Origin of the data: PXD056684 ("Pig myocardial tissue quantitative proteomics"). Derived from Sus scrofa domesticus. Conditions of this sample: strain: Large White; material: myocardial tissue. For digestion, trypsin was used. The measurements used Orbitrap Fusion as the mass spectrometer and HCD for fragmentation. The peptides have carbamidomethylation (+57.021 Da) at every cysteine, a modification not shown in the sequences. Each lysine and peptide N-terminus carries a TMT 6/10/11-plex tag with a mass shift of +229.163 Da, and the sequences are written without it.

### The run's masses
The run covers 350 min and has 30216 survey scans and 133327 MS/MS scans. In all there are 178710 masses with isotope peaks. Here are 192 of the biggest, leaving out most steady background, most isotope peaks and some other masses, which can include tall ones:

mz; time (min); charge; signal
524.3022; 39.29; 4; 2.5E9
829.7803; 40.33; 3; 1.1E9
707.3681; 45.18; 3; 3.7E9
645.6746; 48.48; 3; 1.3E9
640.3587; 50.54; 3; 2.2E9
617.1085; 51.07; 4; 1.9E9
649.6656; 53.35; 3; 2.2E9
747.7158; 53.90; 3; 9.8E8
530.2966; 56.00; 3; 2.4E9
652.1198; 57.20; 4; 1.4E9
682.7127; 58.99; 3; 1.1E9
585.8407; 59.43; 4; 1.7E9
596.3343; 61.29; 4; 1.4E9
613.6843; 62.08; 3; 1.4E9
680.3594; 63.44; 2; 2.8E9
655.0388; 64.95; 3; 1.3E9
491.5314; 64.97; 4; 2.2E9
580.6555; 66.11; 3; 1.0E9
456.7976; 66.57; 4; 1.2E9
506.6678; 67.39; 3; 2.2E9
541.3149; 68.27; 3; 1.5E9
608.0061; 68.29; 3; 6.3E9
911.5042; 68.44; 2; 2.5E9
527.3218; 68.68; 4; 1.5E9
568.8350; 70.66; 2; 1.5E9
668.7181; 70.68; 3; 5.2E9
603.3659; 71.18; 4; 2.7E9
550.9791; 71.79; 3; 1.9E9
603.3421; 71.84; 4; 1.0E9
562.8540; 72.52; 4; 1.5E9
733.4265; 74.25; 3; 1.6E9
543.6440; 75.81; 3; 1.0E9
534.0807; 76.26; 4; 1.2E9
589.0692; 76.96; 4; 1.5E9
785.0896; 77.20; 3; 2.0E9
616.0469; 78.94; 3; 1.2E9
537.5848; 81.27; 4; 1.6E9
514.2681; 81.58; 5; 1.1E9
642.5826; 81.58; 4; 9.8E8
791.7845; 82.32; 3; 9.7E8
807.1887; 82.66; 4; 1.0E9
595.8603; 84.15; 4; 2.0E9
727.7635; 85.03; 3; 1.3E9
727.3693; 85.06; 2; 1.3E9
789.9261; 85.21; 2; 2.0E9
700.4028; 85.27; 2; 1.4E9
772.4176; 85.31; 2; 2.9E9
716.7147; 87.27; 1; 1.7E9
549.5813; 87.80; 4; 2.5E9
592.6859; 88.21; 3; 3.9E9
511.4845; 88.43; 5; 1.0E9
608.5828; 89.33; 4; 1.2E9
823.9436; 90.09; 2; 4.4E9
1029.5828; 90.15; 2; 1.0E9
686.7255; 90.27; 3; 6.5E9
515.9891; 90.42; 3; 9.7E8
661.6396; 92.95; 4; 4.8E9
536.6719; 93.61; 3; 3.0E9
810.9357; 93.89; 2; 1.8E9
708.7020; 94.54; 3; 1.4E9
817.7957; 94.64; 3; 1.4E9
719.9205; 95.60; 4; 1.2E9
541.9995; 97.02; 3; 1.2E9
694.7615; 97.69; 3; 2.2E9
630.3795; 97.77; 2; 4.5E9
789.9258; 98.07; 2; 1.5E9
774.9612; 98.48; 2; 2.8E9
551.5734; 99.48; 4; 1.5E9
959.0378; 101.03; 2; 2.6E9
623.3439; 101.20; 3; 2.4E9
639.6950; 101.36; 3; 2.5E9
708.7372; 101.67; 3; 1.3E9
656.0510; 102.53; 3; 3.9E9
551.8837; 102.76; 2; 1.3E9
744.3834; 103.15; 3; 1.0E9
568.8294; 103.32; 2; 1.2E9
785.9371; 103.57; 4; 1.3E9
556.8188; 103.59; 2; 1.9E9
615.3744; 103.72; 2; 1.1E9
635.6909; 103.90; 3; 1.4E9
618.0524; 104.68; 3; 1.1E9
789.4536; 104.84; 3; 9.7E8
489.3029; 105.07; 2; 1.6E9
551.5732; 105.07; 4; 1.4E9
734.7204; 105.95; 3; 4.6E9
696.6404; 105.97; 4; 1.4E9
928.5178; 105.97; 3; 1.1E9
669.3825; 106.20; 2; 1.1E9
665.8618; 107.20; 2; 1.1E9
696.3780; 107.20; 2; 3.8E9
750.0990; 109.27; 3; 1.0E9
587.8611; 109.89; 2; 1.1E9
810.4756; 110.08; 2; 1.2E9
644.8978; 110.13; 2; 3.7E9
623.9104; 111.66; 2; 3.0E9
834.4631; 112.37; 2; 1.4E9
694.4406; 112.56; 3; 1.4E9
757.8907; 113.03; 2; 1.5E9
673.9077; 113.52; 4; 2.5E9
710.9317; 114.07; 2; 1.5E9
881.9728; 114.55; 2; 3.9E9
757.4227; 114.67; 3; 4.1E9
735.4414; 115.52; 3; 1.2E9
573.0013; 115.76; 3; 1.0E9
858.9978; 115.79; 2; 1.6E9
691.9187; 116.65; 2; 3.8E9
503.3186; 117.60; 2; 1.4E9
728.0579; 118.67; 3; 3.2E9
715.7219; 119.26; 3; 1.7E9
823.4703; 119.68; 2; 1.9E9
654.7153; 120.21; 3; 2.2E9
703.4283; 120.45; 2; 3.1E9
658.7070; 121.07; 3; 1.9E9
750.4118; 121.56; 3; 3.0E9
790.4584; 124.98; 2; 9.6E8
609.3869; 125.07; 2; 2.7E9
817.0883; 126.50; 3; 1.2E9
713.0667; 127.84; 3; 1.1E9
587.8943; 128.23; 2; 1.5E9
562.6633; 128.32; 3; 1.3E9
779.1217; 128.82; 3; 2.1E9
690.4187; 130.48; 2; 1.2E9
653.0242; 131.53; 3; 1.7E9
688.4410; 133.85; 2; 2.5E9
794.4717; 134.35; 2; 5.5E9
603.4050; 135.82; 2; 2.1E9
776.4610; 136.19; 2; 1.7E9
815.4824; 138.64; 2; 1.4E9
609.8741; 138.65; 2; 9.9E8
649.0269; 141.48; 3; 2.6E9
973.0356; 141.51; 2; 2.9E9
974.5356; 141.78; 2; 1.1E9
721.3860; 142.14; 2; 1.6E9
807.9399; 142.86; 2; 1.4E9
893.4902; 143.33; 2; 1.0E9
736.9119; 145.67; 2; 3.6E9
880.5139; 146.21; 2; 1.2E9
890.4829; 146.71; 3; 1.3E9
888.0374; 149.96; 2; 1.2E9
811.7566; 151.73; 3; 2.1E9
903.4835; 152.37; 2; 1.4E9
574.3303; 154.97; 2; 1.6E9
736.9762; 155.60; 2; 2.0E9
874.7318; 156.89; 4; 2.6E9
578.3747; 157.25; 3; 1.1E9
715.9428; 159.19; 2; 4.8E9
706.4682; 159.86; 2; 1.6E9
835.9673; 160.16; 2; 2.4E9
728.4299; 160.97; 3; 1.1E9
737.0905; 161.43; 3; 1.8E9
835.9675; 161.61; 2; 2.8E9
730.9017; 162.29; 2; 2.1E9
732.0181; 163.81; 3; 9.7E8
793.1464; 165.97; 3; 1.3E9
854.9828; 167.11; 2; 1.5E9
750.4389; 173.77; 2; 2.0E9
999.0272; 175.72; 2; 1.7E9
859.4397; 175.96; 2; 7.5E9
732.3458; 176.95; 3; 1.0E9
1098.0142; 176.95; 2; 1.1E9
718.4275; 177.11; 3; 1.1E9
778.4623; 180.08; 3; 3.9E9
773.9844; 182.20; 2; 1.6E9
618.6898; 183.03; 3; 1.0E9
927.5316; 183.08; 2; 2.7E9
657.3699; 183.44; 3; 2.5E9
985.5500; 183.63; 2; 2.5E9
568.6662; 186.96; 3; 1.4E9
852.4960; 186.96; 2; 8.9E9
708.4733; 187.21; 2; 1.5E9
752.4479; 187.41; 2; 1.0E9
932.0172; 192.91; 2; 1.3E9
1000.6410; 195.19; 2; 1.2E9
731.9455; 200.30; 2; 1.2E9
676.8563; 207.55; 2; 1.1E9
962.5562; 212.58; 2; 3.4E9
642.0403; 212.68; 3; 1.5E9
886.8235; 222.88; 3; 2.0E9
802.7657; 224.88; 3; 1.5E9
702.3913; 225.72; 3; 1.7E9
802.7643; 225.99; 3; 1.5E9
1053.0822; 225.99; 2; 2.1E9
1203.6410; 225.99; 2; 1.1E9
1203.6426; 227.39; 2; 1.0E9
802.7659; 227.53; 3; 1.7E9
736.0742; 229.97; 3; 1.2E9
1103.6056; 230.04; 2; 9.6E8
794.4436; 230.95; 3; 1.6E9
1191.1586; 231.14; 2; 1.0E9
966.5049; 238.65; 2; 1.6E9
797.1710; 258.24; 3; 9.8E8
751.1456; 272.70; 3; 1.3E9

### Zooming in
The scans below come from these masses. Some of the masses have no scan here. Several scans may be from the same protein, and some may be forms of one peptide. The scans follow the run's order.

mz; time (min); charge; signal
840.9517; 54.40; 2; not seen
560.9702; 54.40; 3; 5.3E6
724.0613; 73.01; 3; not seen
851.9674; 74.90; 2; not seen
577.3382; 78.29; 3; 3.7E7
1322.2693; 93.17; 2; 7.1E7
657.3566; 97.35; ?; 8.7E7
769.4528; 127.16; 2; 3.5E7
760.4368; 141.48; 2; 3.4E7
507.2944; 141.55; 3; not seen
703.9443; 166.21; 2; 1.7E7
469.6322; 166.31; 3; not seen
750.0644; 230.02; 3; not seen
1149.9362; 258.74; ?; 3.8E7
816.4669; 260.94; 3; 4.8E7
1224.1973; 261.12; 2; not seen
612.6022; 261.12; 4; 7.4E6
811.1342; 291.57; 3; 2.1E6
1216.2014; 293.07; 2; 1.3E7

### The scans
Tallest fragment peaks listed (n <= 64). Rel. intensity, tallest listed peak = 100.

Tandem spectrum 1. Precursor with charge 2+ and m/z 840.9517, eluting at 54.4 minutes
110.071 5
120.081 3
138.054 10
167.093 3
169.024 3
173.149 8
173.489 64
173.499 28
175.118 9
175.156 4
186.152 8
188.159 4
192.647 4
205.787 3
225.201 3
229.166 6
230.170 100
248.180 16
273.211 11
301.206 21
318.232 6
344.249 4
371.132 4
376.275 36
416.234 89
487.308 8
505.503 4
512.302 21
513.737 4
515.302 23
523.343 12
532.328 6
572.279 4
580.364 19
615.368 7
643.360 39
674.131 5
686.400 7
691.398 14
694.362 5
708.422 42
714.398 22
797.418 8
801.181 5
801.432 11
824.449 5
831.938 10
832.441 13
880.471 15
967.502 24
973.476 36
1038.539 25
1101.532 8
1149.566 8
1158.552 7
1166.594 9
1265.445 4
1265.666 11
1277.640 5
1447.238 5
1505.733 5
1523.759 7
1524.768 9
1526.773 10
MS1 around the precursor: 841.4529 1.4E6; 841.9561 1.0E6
Peptide call: ADVQASGDQGFK
Certainty: almost certain
What each peak is: y1 = 376.275 | y2 = 523.343 | y3 = 580.364 | y4 = 708.422 | y6 = 880.471 | y7 = 967.502 | y8 = 1038.539 | y9 = 1166.594 | y10 = 1265.666 | b1 = 301.206 | b2 = 416.234 | b3 = 515.302 | b4 = 643.360 | b5 = 714.398 | b6 = 801.432 | b8 = 973.476 | b9 = 1101.532 | b10 = 1158.552 | y4-NH3 = 691.398 | y9-NH3 = 1149.566 | a1 = 273.211 | a3 = 487.308 | a4 = 615.368 | a5 = 686.400 | prec-H2O 2+ = 831.938 | prec-NH3 2+ = 832.441 | imm. F = 120.081 | cleaved tag = 230.170

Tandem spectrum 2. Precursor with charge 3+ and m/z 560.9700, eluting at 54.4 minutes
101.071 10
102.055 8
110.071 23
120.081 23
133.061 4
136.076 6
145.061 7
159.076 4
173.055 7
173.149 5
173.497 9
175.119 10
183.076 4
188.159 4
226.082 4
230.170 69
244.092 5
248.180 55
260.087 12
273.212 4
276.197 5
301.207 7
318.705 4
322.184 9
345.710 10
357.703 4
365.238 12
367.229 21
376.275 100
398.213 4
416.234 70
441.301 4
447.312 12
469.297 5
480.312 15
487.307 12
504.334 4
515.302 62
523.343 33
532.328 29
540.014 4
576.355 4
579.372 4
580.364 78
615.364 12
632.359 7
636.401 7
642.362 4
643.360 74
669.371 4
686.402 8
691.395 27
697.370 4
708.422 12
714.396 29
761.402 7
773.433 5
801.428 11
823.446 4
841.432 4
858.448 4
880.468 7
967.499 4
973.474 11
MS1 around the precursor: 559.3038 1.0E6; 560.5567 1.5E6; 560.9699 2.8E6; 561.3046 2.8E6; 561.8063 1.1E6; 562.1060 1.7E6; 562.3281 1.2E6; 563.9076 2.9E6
Same neutral mass as scan 1, in a different charge state and at about the same time. Recurring here: that scan's b6, b8, y1, y2, y3, y4, y6 and y7.
Peptide call: ADVQASGDQGFK
Certainty: almost certain
What each peak is: y1 = 376.275 | y2 = 523.343 | y3 = 580.364 | y4 = 708.422 | y5 = 823.446 | y6 = 880.468 | y7 = 967.499 | b1 = 301.207 | b2 = 416.234 | b3 = 515.302 | b4 = 643.360 | b5 = 714.396 | b6 = 801.428 | b7 = 858.448 | b8 = 973.474 | y4-NH3 = 691.395 | b5-NH3 = 697.370 | a1 = 273.212 | a3 = 487.307 | a4 = 615.364 | a5 = 686.402 | a6 = 773.433 | internal SG = 145.061 | internal AS = 159.076 | internal GD = 173.055 | internal DQ = 244.092 | internal SGD = 260.087 | imm. Q = 101.071 | imm. F = 120.081 | cleaved tag = 230.170

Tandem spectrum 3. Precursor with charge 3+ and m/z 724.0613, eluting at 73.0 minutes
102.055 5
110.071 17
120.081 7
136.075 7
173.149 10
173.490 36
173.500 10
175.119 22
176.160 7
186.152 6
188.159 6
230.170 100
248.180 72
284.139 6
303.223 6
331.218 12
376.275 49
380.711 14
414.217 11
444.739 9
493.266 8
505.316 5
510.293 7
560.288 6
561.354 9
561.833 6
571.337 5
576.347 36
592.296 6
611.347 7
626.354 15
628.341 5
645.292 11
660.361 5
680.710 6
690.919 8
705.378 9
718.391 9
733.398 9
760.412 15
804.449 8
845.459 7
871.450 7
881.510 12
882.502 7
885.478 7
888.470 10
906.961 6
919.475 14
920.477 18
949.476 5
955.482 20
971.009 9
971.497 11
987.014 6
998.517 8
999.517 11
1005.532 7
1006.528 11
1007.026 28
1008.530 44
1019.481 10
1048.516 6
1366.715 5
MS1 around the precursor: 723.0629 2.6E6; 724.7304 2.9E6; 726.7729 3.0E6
Peptide call: TTCLVDEEEMKK
Certainty: almost certain
What each peak is: y1 = 376.275 | y5 2+ = 561.833 | y6 2+ = 626.354 | y7 = 1366.715 | y8 2+ = 733.398 | y11 2+ = 920.477 | b1 = 331.218 | b3 = 592.296 | b4 = 705.378 | b5 = 804.449 | b6 = 919.475 | b7 = 1048.516 | a1 = 303.223 | prec-NH3 3+ = 718.391 | imm. E = 102.055 | cleaved tag = 230.170

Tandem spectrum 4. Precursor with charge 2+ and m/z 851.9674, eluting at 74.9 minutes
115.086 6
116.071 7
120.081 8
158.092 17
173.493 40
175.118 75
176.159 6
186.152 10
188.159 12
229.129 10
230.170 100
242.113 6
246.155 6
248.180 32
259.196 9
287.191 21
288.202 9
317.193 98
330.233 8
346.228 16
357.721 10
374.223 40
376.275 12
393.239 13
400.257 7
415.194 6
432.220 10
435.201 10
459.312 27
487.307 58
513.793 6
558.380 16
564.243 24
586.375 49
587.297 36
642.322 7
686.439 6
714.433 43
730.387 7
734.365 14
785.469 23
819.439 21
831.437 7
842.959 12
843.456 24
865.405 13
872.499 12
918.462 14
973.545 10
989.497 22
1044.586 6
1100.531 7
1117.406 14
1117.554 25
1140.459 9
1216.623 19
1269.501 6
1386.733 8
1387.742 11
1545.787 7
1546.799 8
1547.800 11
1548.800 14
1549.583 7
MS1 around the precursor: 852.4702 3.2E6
Peptide call: GSLVQASTANLDAAR
Certainty: almost certain
What each peak is: y1 = 175.118 | y2 = 246.155 | y3 = 317.193 | y4 = 432.220 | y7 = 730.387 | y8 = 831.437 | y9 = 918.462 | y10 = 989.497 | y11 = 1117.554 | y12 = 1216.623 | b1 = 287.191 | b2 = 374.223 | b3 = 487.307 | b4 = 586.375 | b5 = 714.433 | b6 = 785.469 | b7 = 872.499 | b8 = 973.545 | b9 = 1044.586 | b12 = 1386.733 | y1-NH3 = 158.092 | y2-NH3 = 229.129 | y4-NH3 = 415.194 | y6-NH3 = 642.322 | y11-NH3 = 1100.531 | a1 = 259.196 | a2 = 346.228 | a3 = 459.312 | a4 = 558.380 | a5 = 686.439 | prec-H2O 2+ = 842.959 | prec-NH3 2+ = 843.456 | cleaved tag = 230.170 | b12 iso1 = 1387.742

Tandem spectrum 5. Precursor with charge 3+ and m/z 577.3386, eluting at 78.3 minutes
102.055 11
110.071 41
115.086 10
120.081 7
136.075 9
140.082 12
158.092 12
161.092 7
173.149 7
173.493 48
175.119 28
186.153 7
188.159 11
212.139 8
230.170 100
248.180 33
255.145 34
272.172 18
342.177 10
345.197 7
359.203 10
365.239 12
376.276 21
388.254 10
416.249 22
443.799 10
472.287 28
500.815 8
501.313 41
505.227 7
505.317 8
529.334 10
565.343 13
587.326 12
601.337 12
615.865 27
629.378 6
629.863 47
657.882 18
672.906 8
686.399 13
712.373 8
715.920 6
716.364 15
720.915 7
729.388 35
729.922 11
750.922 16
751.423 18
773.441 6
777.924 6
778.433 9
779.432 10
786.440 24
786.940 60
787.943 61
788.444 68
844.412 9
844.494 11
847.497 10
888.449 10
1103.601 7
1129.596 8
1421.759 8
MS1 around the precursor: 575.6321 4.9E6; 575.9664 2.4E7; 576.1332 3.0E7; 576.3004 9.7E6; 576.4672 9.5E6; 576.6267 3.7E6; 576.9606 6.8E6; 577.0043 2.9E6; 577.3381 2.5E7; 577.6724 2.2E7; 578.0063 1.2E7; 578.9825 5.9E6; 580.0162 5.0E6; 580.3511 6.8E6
Peptide call: WLKDQELSPR
Certainty: almost certain
What each peak is: y1 = 175.119 | y2 = 272.172 | y3 = 359.203 | y4 = 472.287 | y6 = 729.388 | y7 = 844.412 | y9 2+ = 657.882 | b1 = 416.249 | b2 = 529.334 | b3 2+ = 443.799 | b4 2+ = 501.313 | b5 2+ = 565.343 | b6 2+ = 629.863 | b7 2+ = 686.399 | b8 2+ = 729.922 | y1-NH3 = 158.092 | y2-NH3 = 255.145 | y3-NH3 = 342.177 | b8-H2O 2+ = 720.915 | a1 = 388.254 | imm. E = 102.055 | cleaved tag = 230.170

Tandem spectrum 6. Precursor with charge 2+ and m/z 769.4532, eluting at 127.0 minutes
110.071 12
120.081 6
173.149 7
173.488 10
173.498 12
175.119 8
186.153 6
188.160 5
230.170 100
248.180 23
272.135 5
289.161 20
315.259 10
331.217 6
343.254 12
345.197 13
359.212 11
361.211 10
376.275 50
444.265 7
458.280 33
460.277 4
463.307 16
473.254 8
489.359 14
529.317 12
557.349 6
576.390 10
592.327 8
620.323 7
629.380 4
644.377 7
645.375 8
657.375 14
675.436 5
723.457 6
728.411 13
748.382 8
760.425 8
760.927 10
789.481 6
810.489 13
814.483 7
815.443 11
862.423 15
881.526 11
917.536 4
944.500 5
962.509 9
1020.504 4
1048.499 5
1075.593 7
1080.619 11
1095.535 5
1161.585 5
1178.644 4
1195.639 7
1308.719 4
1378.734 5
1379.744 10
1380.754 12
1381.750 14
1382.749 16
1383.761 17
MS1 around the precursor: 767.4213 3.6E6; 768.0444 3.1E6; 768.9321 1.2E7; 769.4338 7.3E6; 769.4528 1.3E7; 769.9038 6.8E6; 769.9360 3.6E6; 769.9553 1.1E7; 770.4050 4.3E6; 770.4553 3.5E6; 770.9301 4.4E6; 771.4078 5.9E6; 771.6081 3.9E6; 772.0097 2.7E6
Peptide call: LDAQASFLSK
Certainty: almost certain
What each peak is: y1 = 376.275 | y2 = 463.307 | y3 = 576.390 | y4 = 723.457 | y5 = 810.489 | y6 = 881.526 | y8 = 1080.619 | y9 = 1195.639 | b1 = 343.254 | b2 = 458.280 | b3 = 529.317 | b4 = 657.375 | b5 = 728.411 | b6 = 815.443 | b7 = 962.509 | b8 = 1075.593 | b7-H2O = 944.500 | a1 = 315.259 | a4 = 629.380 | imm. F = 120.081 | cleaved tag = 230.170

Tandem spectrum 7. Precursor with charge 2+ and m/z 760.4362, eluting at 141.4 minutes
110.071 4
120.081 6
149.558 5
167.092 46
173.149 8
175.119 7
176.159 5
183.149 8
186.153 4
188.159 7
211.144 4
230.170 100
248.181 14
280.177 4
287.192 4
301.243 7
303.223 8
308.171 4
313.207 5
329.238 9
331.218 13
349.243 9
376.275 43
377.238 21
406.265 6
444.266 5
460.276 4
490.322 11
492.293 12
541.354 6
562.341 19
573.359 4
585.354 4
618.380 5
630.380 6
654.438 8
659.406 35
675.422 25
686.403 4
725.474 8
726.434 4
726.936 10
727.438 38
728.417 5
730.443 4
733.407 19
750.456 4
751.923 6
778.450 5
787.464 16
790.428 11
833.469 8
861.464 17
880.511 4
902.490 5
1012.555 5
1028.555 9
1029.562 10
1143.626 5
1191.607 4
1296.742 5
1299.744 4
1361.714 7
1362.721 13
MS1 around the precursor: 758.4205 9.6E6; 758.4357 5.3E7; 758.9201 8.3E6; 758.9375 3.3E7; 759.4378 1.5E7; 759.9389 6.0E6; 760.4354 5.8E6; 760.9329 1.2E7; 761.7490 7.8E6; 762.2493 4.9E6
Peptide call: FLQDGAPWK
Certainty: almost certain
What each peak is: y1 = 376.275 | y3 = 659.406 | y4 = 730.443 | y5 = 787.464 | y6 = 902.490 | y8 = 1143.626 | b1 = 377.238 | b2 = 490.322 | b3 = 618.380 | b4 = 733.407 | b5 = 790.428 | b6 = 861.464 | a1 = 349.243 | a6 = 833.469 | prec-NH3 2+ = 751.923 | imm. F = 120.081 | cleaved tag = 230.170

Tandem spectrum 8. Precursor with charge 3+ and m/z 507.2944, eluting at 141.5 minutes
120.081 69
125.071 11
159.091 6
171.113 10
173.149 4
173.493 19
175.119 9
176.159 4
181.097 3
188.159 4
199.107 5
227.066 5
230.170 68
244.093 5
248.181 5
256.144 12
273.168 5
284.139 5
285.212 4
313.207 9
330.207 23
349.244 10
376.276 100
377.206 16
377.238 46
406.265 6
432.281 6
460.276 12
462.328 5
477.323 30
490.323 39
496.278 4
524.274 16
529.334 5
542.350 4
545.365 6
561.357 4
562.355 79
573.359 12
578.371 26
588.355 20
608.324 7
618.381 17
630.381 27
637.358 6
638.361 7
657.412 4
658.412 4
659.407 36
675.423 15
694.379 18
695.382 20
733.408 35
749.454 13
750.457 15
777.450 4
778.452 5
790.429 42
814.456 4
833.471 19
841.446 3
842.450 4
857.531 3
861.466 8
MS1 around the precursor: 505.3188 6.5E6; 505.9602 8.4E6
The same neutral mass as scan 7, in a different charge state and at about the same time. Shared peaks include that scan's b1, b2, b3, b4, b5, b6, y1 and y3.
Peptide call: FLQDGAPWK
Certainty: almost certain
What each peak is: y1 = 376.276 | y2 = 562.355 | y3 = 659.407 | y3 2+ = 330.207 | b1 = 377.238 | b2 = 490.323 | b3 = 618.381 | b4 = 733.408 | b5 = 790.429 | b6 = 861.466 | y2-NH3 2+ = 273.168 | a1 = 349.244 | a2 = 462.328 | a6 = 833.471 | internal QD = 244.093 | internal PW-CO = 256.144 | internal PW = 284.139 | imm. F = 120.081 | imm. W = 159.091 | cleaved tag = 230.170
Apparently also in the isolation window: M[Oxidation]FLGFPTTK/3 at m/z 505.96, with y2 = 477.323 | b2 = 524.274 | y3 = 578.371 | b3 = 637.358 | y4 = 675.423 | b4 = 694.379 | b5 = 841.446

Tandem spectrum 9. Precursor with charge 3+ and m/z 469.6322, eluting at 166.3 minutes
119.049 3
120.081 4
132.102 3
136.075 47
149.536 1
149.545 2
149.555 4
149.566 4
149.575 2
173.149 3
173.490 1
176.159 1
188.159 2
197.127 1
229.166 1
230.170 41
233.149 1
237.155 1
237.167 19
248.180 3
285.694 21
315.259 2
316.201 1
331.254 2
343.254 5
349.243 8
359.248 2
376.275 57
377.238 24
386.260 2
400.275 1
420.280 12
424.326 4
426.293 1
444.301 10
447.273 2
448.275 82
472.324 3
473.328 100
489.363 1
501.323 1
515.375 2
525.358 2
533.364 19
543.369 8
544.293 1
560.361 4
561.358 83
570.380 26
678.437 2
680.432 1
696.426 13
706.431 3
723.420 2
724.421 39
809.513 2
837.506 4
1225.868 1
Peptide call: FAIYLPPK
Certainty: almost certain
What each peak is: y1 = 376.275 | y2 = 473.328 | y2 2+ = 237.167 | y3 = 570.380 | y3 2+ = 285.694 | b1 = 377.238 | b2 = 448.275 | b3 = 561.358 | b4 = 724.421 | b5 = 837.506 | y1-NH3 = 359.248 | a1 = 349.243 | a2 = 420.280 | a3 = 533.364 | a4 = 696.426 | a5 = 809.513 | imm. F = 120.081 | imm. Y = 136.075 | cleaved tag = 230.170

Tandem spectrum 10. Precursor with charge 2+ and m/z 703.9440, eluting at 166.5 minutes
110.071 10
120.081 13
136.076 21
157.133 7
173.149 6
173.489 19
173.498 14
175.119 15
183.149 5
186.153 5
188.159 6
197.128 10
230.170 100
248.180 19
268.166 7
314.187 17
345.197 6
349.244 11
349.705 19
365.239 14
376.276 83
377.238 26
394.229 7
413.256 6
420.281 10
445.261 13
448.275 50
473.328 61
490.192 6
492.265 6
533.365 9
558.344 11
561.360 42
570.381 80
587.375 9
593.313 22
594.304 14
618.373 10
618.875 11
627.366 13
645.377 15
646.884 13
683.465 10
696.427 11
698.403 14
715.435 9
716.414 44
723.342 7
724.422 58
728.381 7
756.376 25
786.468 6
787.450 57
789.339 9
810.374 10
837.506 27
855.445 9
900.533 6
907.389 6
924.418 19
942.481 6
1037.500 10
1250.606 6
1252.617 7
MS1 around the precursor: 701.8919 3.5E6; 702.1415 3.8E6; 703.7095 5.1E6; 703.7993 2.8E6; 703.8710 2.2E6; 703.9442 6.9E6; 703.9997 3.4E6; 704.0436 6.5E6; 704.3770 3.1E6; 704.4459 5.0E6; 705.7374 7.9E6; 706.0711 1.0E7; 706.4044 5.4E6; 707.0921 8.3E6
The same neutral mass as scan 9, in a different charge state and at about the same time. Recurring here: scan 9's b1, b2, b3, b4, b5, y1, y2 and y3.
Peptide call: FAIYLPPK
Certainty: almost certain
What each peak is: y1 = 376.276 | y2 = 473.328 | y3 = 570.381 | y4 = 683.465 | b1 = 377.238 | b2 = 448.275 | b3 = 561.360 | b4 = 724.422 | b5 = 837.506 | a1 = 349.244 | a2 = 420.281 | a3 = 533.365 | a4 = 696.427 | imm. F = 120.081 | imm. Y = 136.076 | cleaved tag = 230.170

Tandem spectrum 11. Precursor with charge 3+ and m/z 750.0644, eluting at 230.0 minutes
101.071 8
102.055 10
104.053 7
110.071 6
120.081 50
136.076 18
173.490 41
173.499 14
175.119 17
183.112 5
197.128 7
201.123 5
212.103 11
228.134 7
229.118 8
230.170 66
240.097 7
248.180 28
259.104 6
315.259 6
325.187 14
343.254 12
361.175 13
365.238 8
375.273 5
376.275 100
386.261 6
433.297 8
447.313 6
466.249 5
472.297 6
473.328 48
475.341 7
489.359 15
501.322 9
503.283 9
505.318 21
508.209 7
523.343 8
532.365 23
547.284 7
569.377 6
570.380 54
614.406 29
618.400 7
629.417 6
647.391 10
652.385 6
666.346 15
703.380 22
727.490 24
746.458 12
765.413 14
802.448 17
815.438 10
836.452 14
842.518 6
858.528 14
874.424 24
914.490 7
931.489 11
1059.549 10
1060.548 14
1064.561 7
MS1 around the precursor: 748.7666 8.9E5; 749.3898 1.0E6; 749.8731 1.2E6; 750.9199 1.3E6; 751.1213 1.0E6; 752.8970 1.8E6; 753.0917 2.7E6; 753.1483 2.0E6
Peptide call: ASILIMLTDGEPTEGVTDR via the M+1 peak
Certainty: more likely than not
What each peak is: y1 = 175.119 | y5 = 547.284 | y8 = 874.424 | b3 = 501.322 | b4 = 614.406 | b5 = 727.490 | b6 = 858.528 | a3 = 473.328 | imm. E = 102.055 | imm. M = 104.053 | cleaved tag = 230.170

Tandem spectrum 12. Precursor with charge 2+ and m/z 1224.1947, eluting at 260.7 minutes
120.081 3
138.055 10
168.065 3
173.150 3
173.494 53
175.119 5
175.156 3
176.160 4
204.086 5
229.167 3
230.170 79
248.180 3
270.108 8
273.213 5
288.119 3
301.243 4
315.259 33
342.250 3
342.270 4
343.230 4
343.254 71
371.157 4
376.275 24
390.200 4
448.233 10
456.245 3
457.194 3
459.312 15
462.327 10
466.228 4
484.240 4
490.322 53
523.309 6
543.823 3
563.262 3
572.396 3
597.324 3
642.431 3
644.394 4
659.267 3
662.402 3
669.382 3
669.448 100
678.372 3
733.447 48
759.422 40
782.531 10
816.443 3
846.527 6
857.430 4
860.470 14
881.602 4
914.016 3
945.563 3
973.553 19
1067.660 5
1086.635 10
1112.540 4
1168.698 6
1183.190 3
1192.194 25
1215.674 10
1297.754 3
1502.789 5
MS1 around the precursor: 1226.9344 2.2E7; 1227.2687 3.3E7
Peptide call: IFPGDTILETGEVIPLM[Oxidation]K
Certainty: almost certain
What each peak is: y1 = 376.275 | y2 = 523.309 | y4 = 733.447 | y5 = 846.527 | b1 = 343.254 | b2 = 490.322 | b4 = 644.394 | b5 = 759.422 | b6 = 860.470 | b7 = 973.553 | b8 = 1086.635 | b9 = 1215.674 | b12 = 1502.789 | y2-CH4SO = 459.312 | y3-CH4SO = 572.396 | y4-CH4SO = 669.448 | y5-CH4SO = 782.531 | y6-CH4SO = 881.602 | y8-CH4SO = 1067.660 | y10-CH4SO = 1297.754 | a1 = 315.259 | a2 = 462.327 | a7 = 945.563 | prec-CH4SO 2+ = 1192.194 | internal PGD = 270.108 | internal ETG = 288.119 | internal PGDT = 371.157 | internal PGDTI = 484.240 | internal PGDTIL = 597.324 | imm. F = 120.081 | cleaved tag = 230.170

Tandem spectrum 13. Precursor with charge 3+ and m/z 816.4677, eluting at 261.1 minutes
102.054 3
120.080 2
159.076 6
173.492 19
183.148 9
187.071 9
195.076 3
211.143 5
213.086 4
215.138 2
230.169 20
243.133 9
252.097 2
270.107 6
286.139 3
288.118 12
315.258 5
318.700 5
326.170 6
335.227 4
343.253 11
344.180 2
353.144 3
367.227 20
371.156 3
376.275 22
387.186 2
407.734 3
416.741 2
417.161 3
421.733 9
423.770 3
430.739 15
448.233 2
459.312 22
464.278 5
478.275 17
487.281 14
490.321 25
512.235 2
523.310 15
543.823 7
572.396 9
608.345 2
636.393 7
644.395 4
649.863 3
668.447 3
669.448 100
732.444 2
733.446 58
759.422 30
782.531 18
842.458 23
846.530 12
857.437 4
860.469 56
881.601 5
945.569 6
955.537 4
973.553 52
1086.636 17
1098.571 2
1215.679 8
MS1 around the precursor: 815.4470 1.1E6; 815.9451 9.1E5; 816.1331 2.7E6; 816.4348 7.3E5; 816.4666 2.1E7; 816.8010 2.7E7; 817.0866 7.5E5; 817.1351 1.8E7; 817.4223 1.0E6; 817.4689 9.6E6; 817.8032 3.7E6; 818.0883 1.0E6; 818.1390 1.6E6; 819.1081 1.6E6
Same neutral mass as scan 12, at another charge and at about the same time. The peaks in common include scan 12's b6, b7, b8, b9, y1, y2, y4 and y5.
Peptide call: IFPGDTILETGEVIPLM[Oxidation]K
Certainty: almost certain
What each peak is: y1 = 376.275 | y2 = 523.310 | y3 = 636.393 | y3 2+ = 318.700 | y4 = 733.446 | y4 2+ = 367.227 | y5 = 846.530 | y5 2+ = 423.770 | b1 = 343.253 | b2 = 490.321 | b4 = 644.395 | b5 = 759.422 | b6 = 860.469 | b7 = 973.553 | b8 = 1086.636 | b9 = 1215.679 | y2-CH4SO = 459.312 | y3-CH4SO = 572.396 | y4-CH4SO = 669.448 | y4-CH4SO 2+ = 335.227 | y5-CH4SO = 782.531 | y6-CH4SO = 881.601 | y9-NH3 2+ = 608.345 | b6-H2O = 842.458 | b7-H2O = 955.537 | a1 = 315.258 | internal TG = 159.076 | internal IP-CO = 183.148 | internal GE = 187.071 | internal IP = 211.143 | internal TI = 215.138 | internal LE = 243.133 | internal PGD = 270.107 | internal GEV = 286.139 | internal ETG = 288.118 | internal LET-H2O = 326.170 | internal LET = 344.180 | internal PGDT = 371.156 | internal GDTI = 387.186 | internal ETGE = 417.161 | imm. E = 102.054 | imm. F = 120.080 | cleaved tag = 230.169

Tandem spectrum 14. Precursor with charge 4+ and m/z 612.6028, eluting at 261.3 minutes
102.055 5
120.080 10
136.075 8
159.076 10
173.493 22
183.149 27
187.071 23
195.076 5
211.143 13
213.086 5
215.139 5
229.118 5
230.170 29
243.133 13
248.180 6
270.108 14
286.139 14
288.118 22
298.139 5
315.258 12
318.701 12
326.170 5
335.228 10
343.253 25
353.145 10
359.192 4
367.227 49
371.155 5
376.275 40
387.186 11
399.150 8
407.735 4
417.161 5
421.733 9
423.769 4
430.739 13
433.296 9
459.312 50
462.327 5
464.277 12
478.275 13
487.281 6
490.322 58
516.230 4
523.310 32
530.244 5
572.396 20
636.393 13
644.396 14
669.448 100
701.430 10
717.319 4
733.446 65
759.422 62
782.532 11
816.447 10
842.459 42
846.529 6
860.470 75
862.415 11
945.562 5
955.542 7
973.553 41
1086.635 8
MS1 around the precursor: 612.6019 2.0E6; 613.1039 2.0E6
The same neutral mass as scan 13, at another charge and at about the same time. The peaks in common include scan 13's y1, y2, y3, y3 2+, y4, y4 2+, y5 and y5 2+.
Peptide call: IFPGDTILETGEVIPLM[Oxidation]K
Certainty: almost certain
What each peak is: y1 = 376.275 | y2 = 523.310 | y3 = 636.393 | y3 2+ = 318.701 | y4 = 733.446 | y4 2+ = 367.227 | y5 = 846.529 | y5 2+ = 423.769 | b1 = 343.253 | b2 = 490.322 | b4 = 644.396 | b5 = 759.422 | b6 = 860.470 | b7 = 973.553 | b8 = 1086.635 | y2-CH4SO = 459.312 | y3-CH4SO = 572.396 | y4-CH4SO = 669.448 | y4-CH4SO 2+ = 335.228 | y5-CH4SO = 782.532 | b6-H2O = 842.459 | b7-H2O = 955.542 | a1 = 315.258 | a2 = 462.327 | a7 = 945.562 | internal TG = 159.076 | internal IP-CO = 183.149 | internal GE = 187.071 | internal IP = 211.143 | internal TI = 215.139 | internal EV = 229.118 | internal LE = 243.133 | internal PGD = 270.108 | internal GEV = 286.139 | internal ETG = 288.118 | internal PGDT = 371.155 | internal GDTI = 387.186 | internal ETGE = 417.161 | imm. E = 102.055 | imm. F = 120.080 | cleaved tag = 230.170

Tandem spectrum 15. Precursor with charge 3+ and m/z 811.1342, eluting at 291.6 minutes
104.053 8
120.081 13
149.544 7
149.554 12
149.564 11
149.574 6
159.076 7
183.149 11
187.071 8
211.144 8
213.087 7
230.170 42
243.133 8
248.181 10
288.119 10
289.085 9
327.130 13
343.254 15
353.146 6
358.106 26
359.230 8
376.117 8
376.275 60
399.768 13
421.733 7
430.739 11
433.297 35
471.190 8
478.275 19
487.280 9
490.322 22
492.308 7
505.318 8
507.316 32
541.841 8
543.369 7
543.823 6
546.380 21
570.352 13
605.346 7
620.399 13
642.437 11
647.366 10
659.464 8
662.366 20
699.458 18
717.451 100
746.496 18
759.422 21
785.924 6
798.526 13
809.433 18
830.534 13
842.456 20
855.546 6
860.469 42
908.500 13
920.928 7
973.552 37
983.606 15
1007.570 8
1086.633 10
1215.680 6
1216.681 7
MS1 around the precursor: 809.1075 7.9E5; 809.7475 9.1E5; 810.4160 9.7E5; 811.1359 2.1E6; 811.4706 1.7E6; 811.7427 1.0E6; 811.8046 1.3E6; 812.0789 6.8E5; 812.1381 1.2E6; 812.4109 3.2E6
Against scan 12, the neutral mass is about 15.99 Da lighter. Recurring here: scan 12's b1, b2, b5, b6, b7, b8, b9 and y1. Shifted by that mass: that scan's y2 to 507.316, y4 to 717.451, y5 to 830.534.
Peptide call: IFPGDTILETGEVIPLMK
Certainty: almost certain
What each peak is: y1 = 376.275 | y2 = 507.316 | y3 = 620.399 | y4 = 717.451 | y4 2+ = 359.230 | y5 = 830.534 | b1 = 343.254 | b2 = 490.322 | b5 = 759.422 | b6 = 860.469 | b7 = 973.552 | b8 = 1086.633 | b9 = 1215.680 | b6-H2O = 842.456 | internal TG = 159.076 | internal IP-CO = 183.149 | internal GE = 187.071 | internal IP = 211.144 | internal LE = 243.133 | internal ETG = 288.119 | imm. M = 104.053 | imm. F = 120.081 | cleaved tag = 230.170 | b9 iso1 = 1216.681
Apparently also in the isolation window: ITVVGVGQVGMACAISILGK/3 at m/z 811.14, with y2 = 433.297 | b3 = 543.369 | y3 = 546.380 | b4 = 642.437 | y4 = 659.464 | b5 = 699.458 | y5 = 746.496 | b6 = 798.526 | b7 = 855.546 | b8 = 983.606

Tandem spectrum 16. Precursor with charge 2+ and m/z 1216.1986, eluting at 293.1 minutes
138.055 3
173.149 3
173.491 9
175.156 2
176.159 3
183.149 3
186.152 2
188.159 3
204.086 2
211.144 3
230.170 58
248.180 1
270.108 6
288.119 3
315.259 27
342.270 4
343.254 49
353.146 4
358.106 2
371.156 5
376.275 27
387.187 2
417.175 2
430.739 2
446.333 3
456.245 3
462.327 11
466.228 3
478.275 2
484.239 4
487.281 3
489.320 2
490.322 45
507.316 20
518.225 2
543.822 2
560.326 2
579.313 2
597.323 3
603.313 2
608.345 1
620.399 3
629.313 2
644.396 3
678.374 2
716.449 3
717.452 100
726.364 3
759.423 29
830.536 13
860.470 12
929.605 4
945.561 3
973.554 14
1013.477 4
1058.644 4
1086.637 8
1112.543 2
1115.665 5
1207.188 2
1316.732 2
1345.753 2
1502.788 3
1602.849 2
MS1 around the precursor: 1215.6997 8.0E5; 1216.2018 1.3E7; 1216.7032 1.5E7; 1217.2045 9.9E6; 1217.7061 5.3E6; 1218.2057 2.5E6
The same neutral mass as scan 15, at another charge, but 2 min later. Shared peaks include scan 15's b6, b7, b8, y1, y2, y3, y4 and y5.
Peptide call: IFPGDTILETGEVIPLMK
Certainty: almost certain
What each peak is: y1 = 376.275 | y2 = 507.316 | y3 = 620.399 | y4 = 717.452 | y5 = 830.536 | y6 = 929.605 | y7 = 1058.644 | y8 = 1115.665 | y10 = 1345.753 | b1 = 343.254 | b2 = 490.322 | b4 = 644.396 | b5 = 759.423 | b6 = 860.470 | b7 = 973.554 | b8 = 1086.637 | b10 = 1316.732 | b12 = 1502.788 | a1 = 315.259 | a2 = 462.327 | a7 = 945.561 | prec-H2O 2+ = 1207.188 | internal IP-CO = 183.149 | internal IP = 211.144 | internal PGD = 270.108 | internal ETG = 288.119 | internal PGDT = 371.156 | internal GDTI = 387.187 | internal FPGD = 417.175 | internal PGDTI = 484.239 | internal PGDTIL = 597.323 | cleaved tag = 230.170

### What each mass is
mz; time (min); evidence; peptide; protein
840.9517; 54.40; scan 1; ADVQASGDQGFK; ITIH1
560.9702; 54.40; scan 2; ADVQASGDQGFK; ITIH1
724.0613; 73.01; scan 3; TTCLVDEEEMKK; ITIH1
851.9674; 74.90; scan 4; GSLVQASTANLDAAR; ITIH1
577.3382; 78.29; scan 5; WLKDQELSPR; NADH dehydrogenase [ubiquinone] 1 beta subcomplex subunit 6 (Q2EN80)
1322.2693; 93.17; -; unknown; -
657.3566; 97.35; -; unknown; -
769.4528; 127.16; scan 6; LDAQASFLSK; ITIH1
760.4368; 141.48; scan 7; FLQDGAPWK; NADH dehydrogenase [ubiquinone] 1 beta subcomplex subunit 6 (Q2EN80)
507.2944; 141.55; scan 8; FLQDGAPWK; NADH dehydrogenase [ubiquinone] 1 beta subcomplex subunit 6 (Q2EN80)
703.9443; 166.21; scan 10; FAIYLPPK; ESD
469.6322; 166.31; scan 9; FAIYLPPK; ESD
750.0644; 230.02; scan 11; ASILIMLTDGEPTEGVTDR via the M+1 peak (uncertain); ITIH1, if the peptide is right
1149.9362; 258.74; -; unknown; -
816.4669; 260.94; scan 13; IFPGDTILETGEVIPLM[Oxidation]K; NADH dehydrogenase [ubiquinone] 1 beta subcomplex subunit 6 (Q2EN80)
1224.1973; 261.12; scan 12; IFPGDTILETGEVIPLM[Oxidation]K; NADH dehydrogenase [ubiquinone] 1 beta subcomplex subunit 6 (Q2EN80)
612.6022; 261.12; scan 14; IFPGDTILETGEVIPLM[Oxidation]K; NADH dehydrogenase [ubiquinone] 1 beta subcomplex subunit 6 (Q2EN80)
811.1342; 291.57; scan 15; IFPGDTILETGEVIPLMK; NADH dehydrogenase [ubiquinone] 1 beta subcomplex subunit 6 (Q2EN80)
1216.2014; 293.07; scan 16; IFPGDTILETGEVIPLMK; NADH dehydrogenase [ubiquinone] 1 beta subcomplex subunit 6 (Q2EN80)

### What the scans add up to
- Scans 1, 2, 3, 4 and 6: 4 peptides of Inter-alpha-trypsin inhibitor heavy chain H1 (ITIH1, Q29052). These scans cover residues 197-206, 334-348 and 517-540 of its 902 residues. Scan 11 may belong here too.
- Scans 5, 7, 8, 12, 13, 14, 15 and 16: 3 peptides of NADH dehydrogenase [ubiquinone] 1 beta subcomplex subunit 6 (Q2EN80). These scans cover residues 22-31, 50-58 and 104-121 of its 128 residues.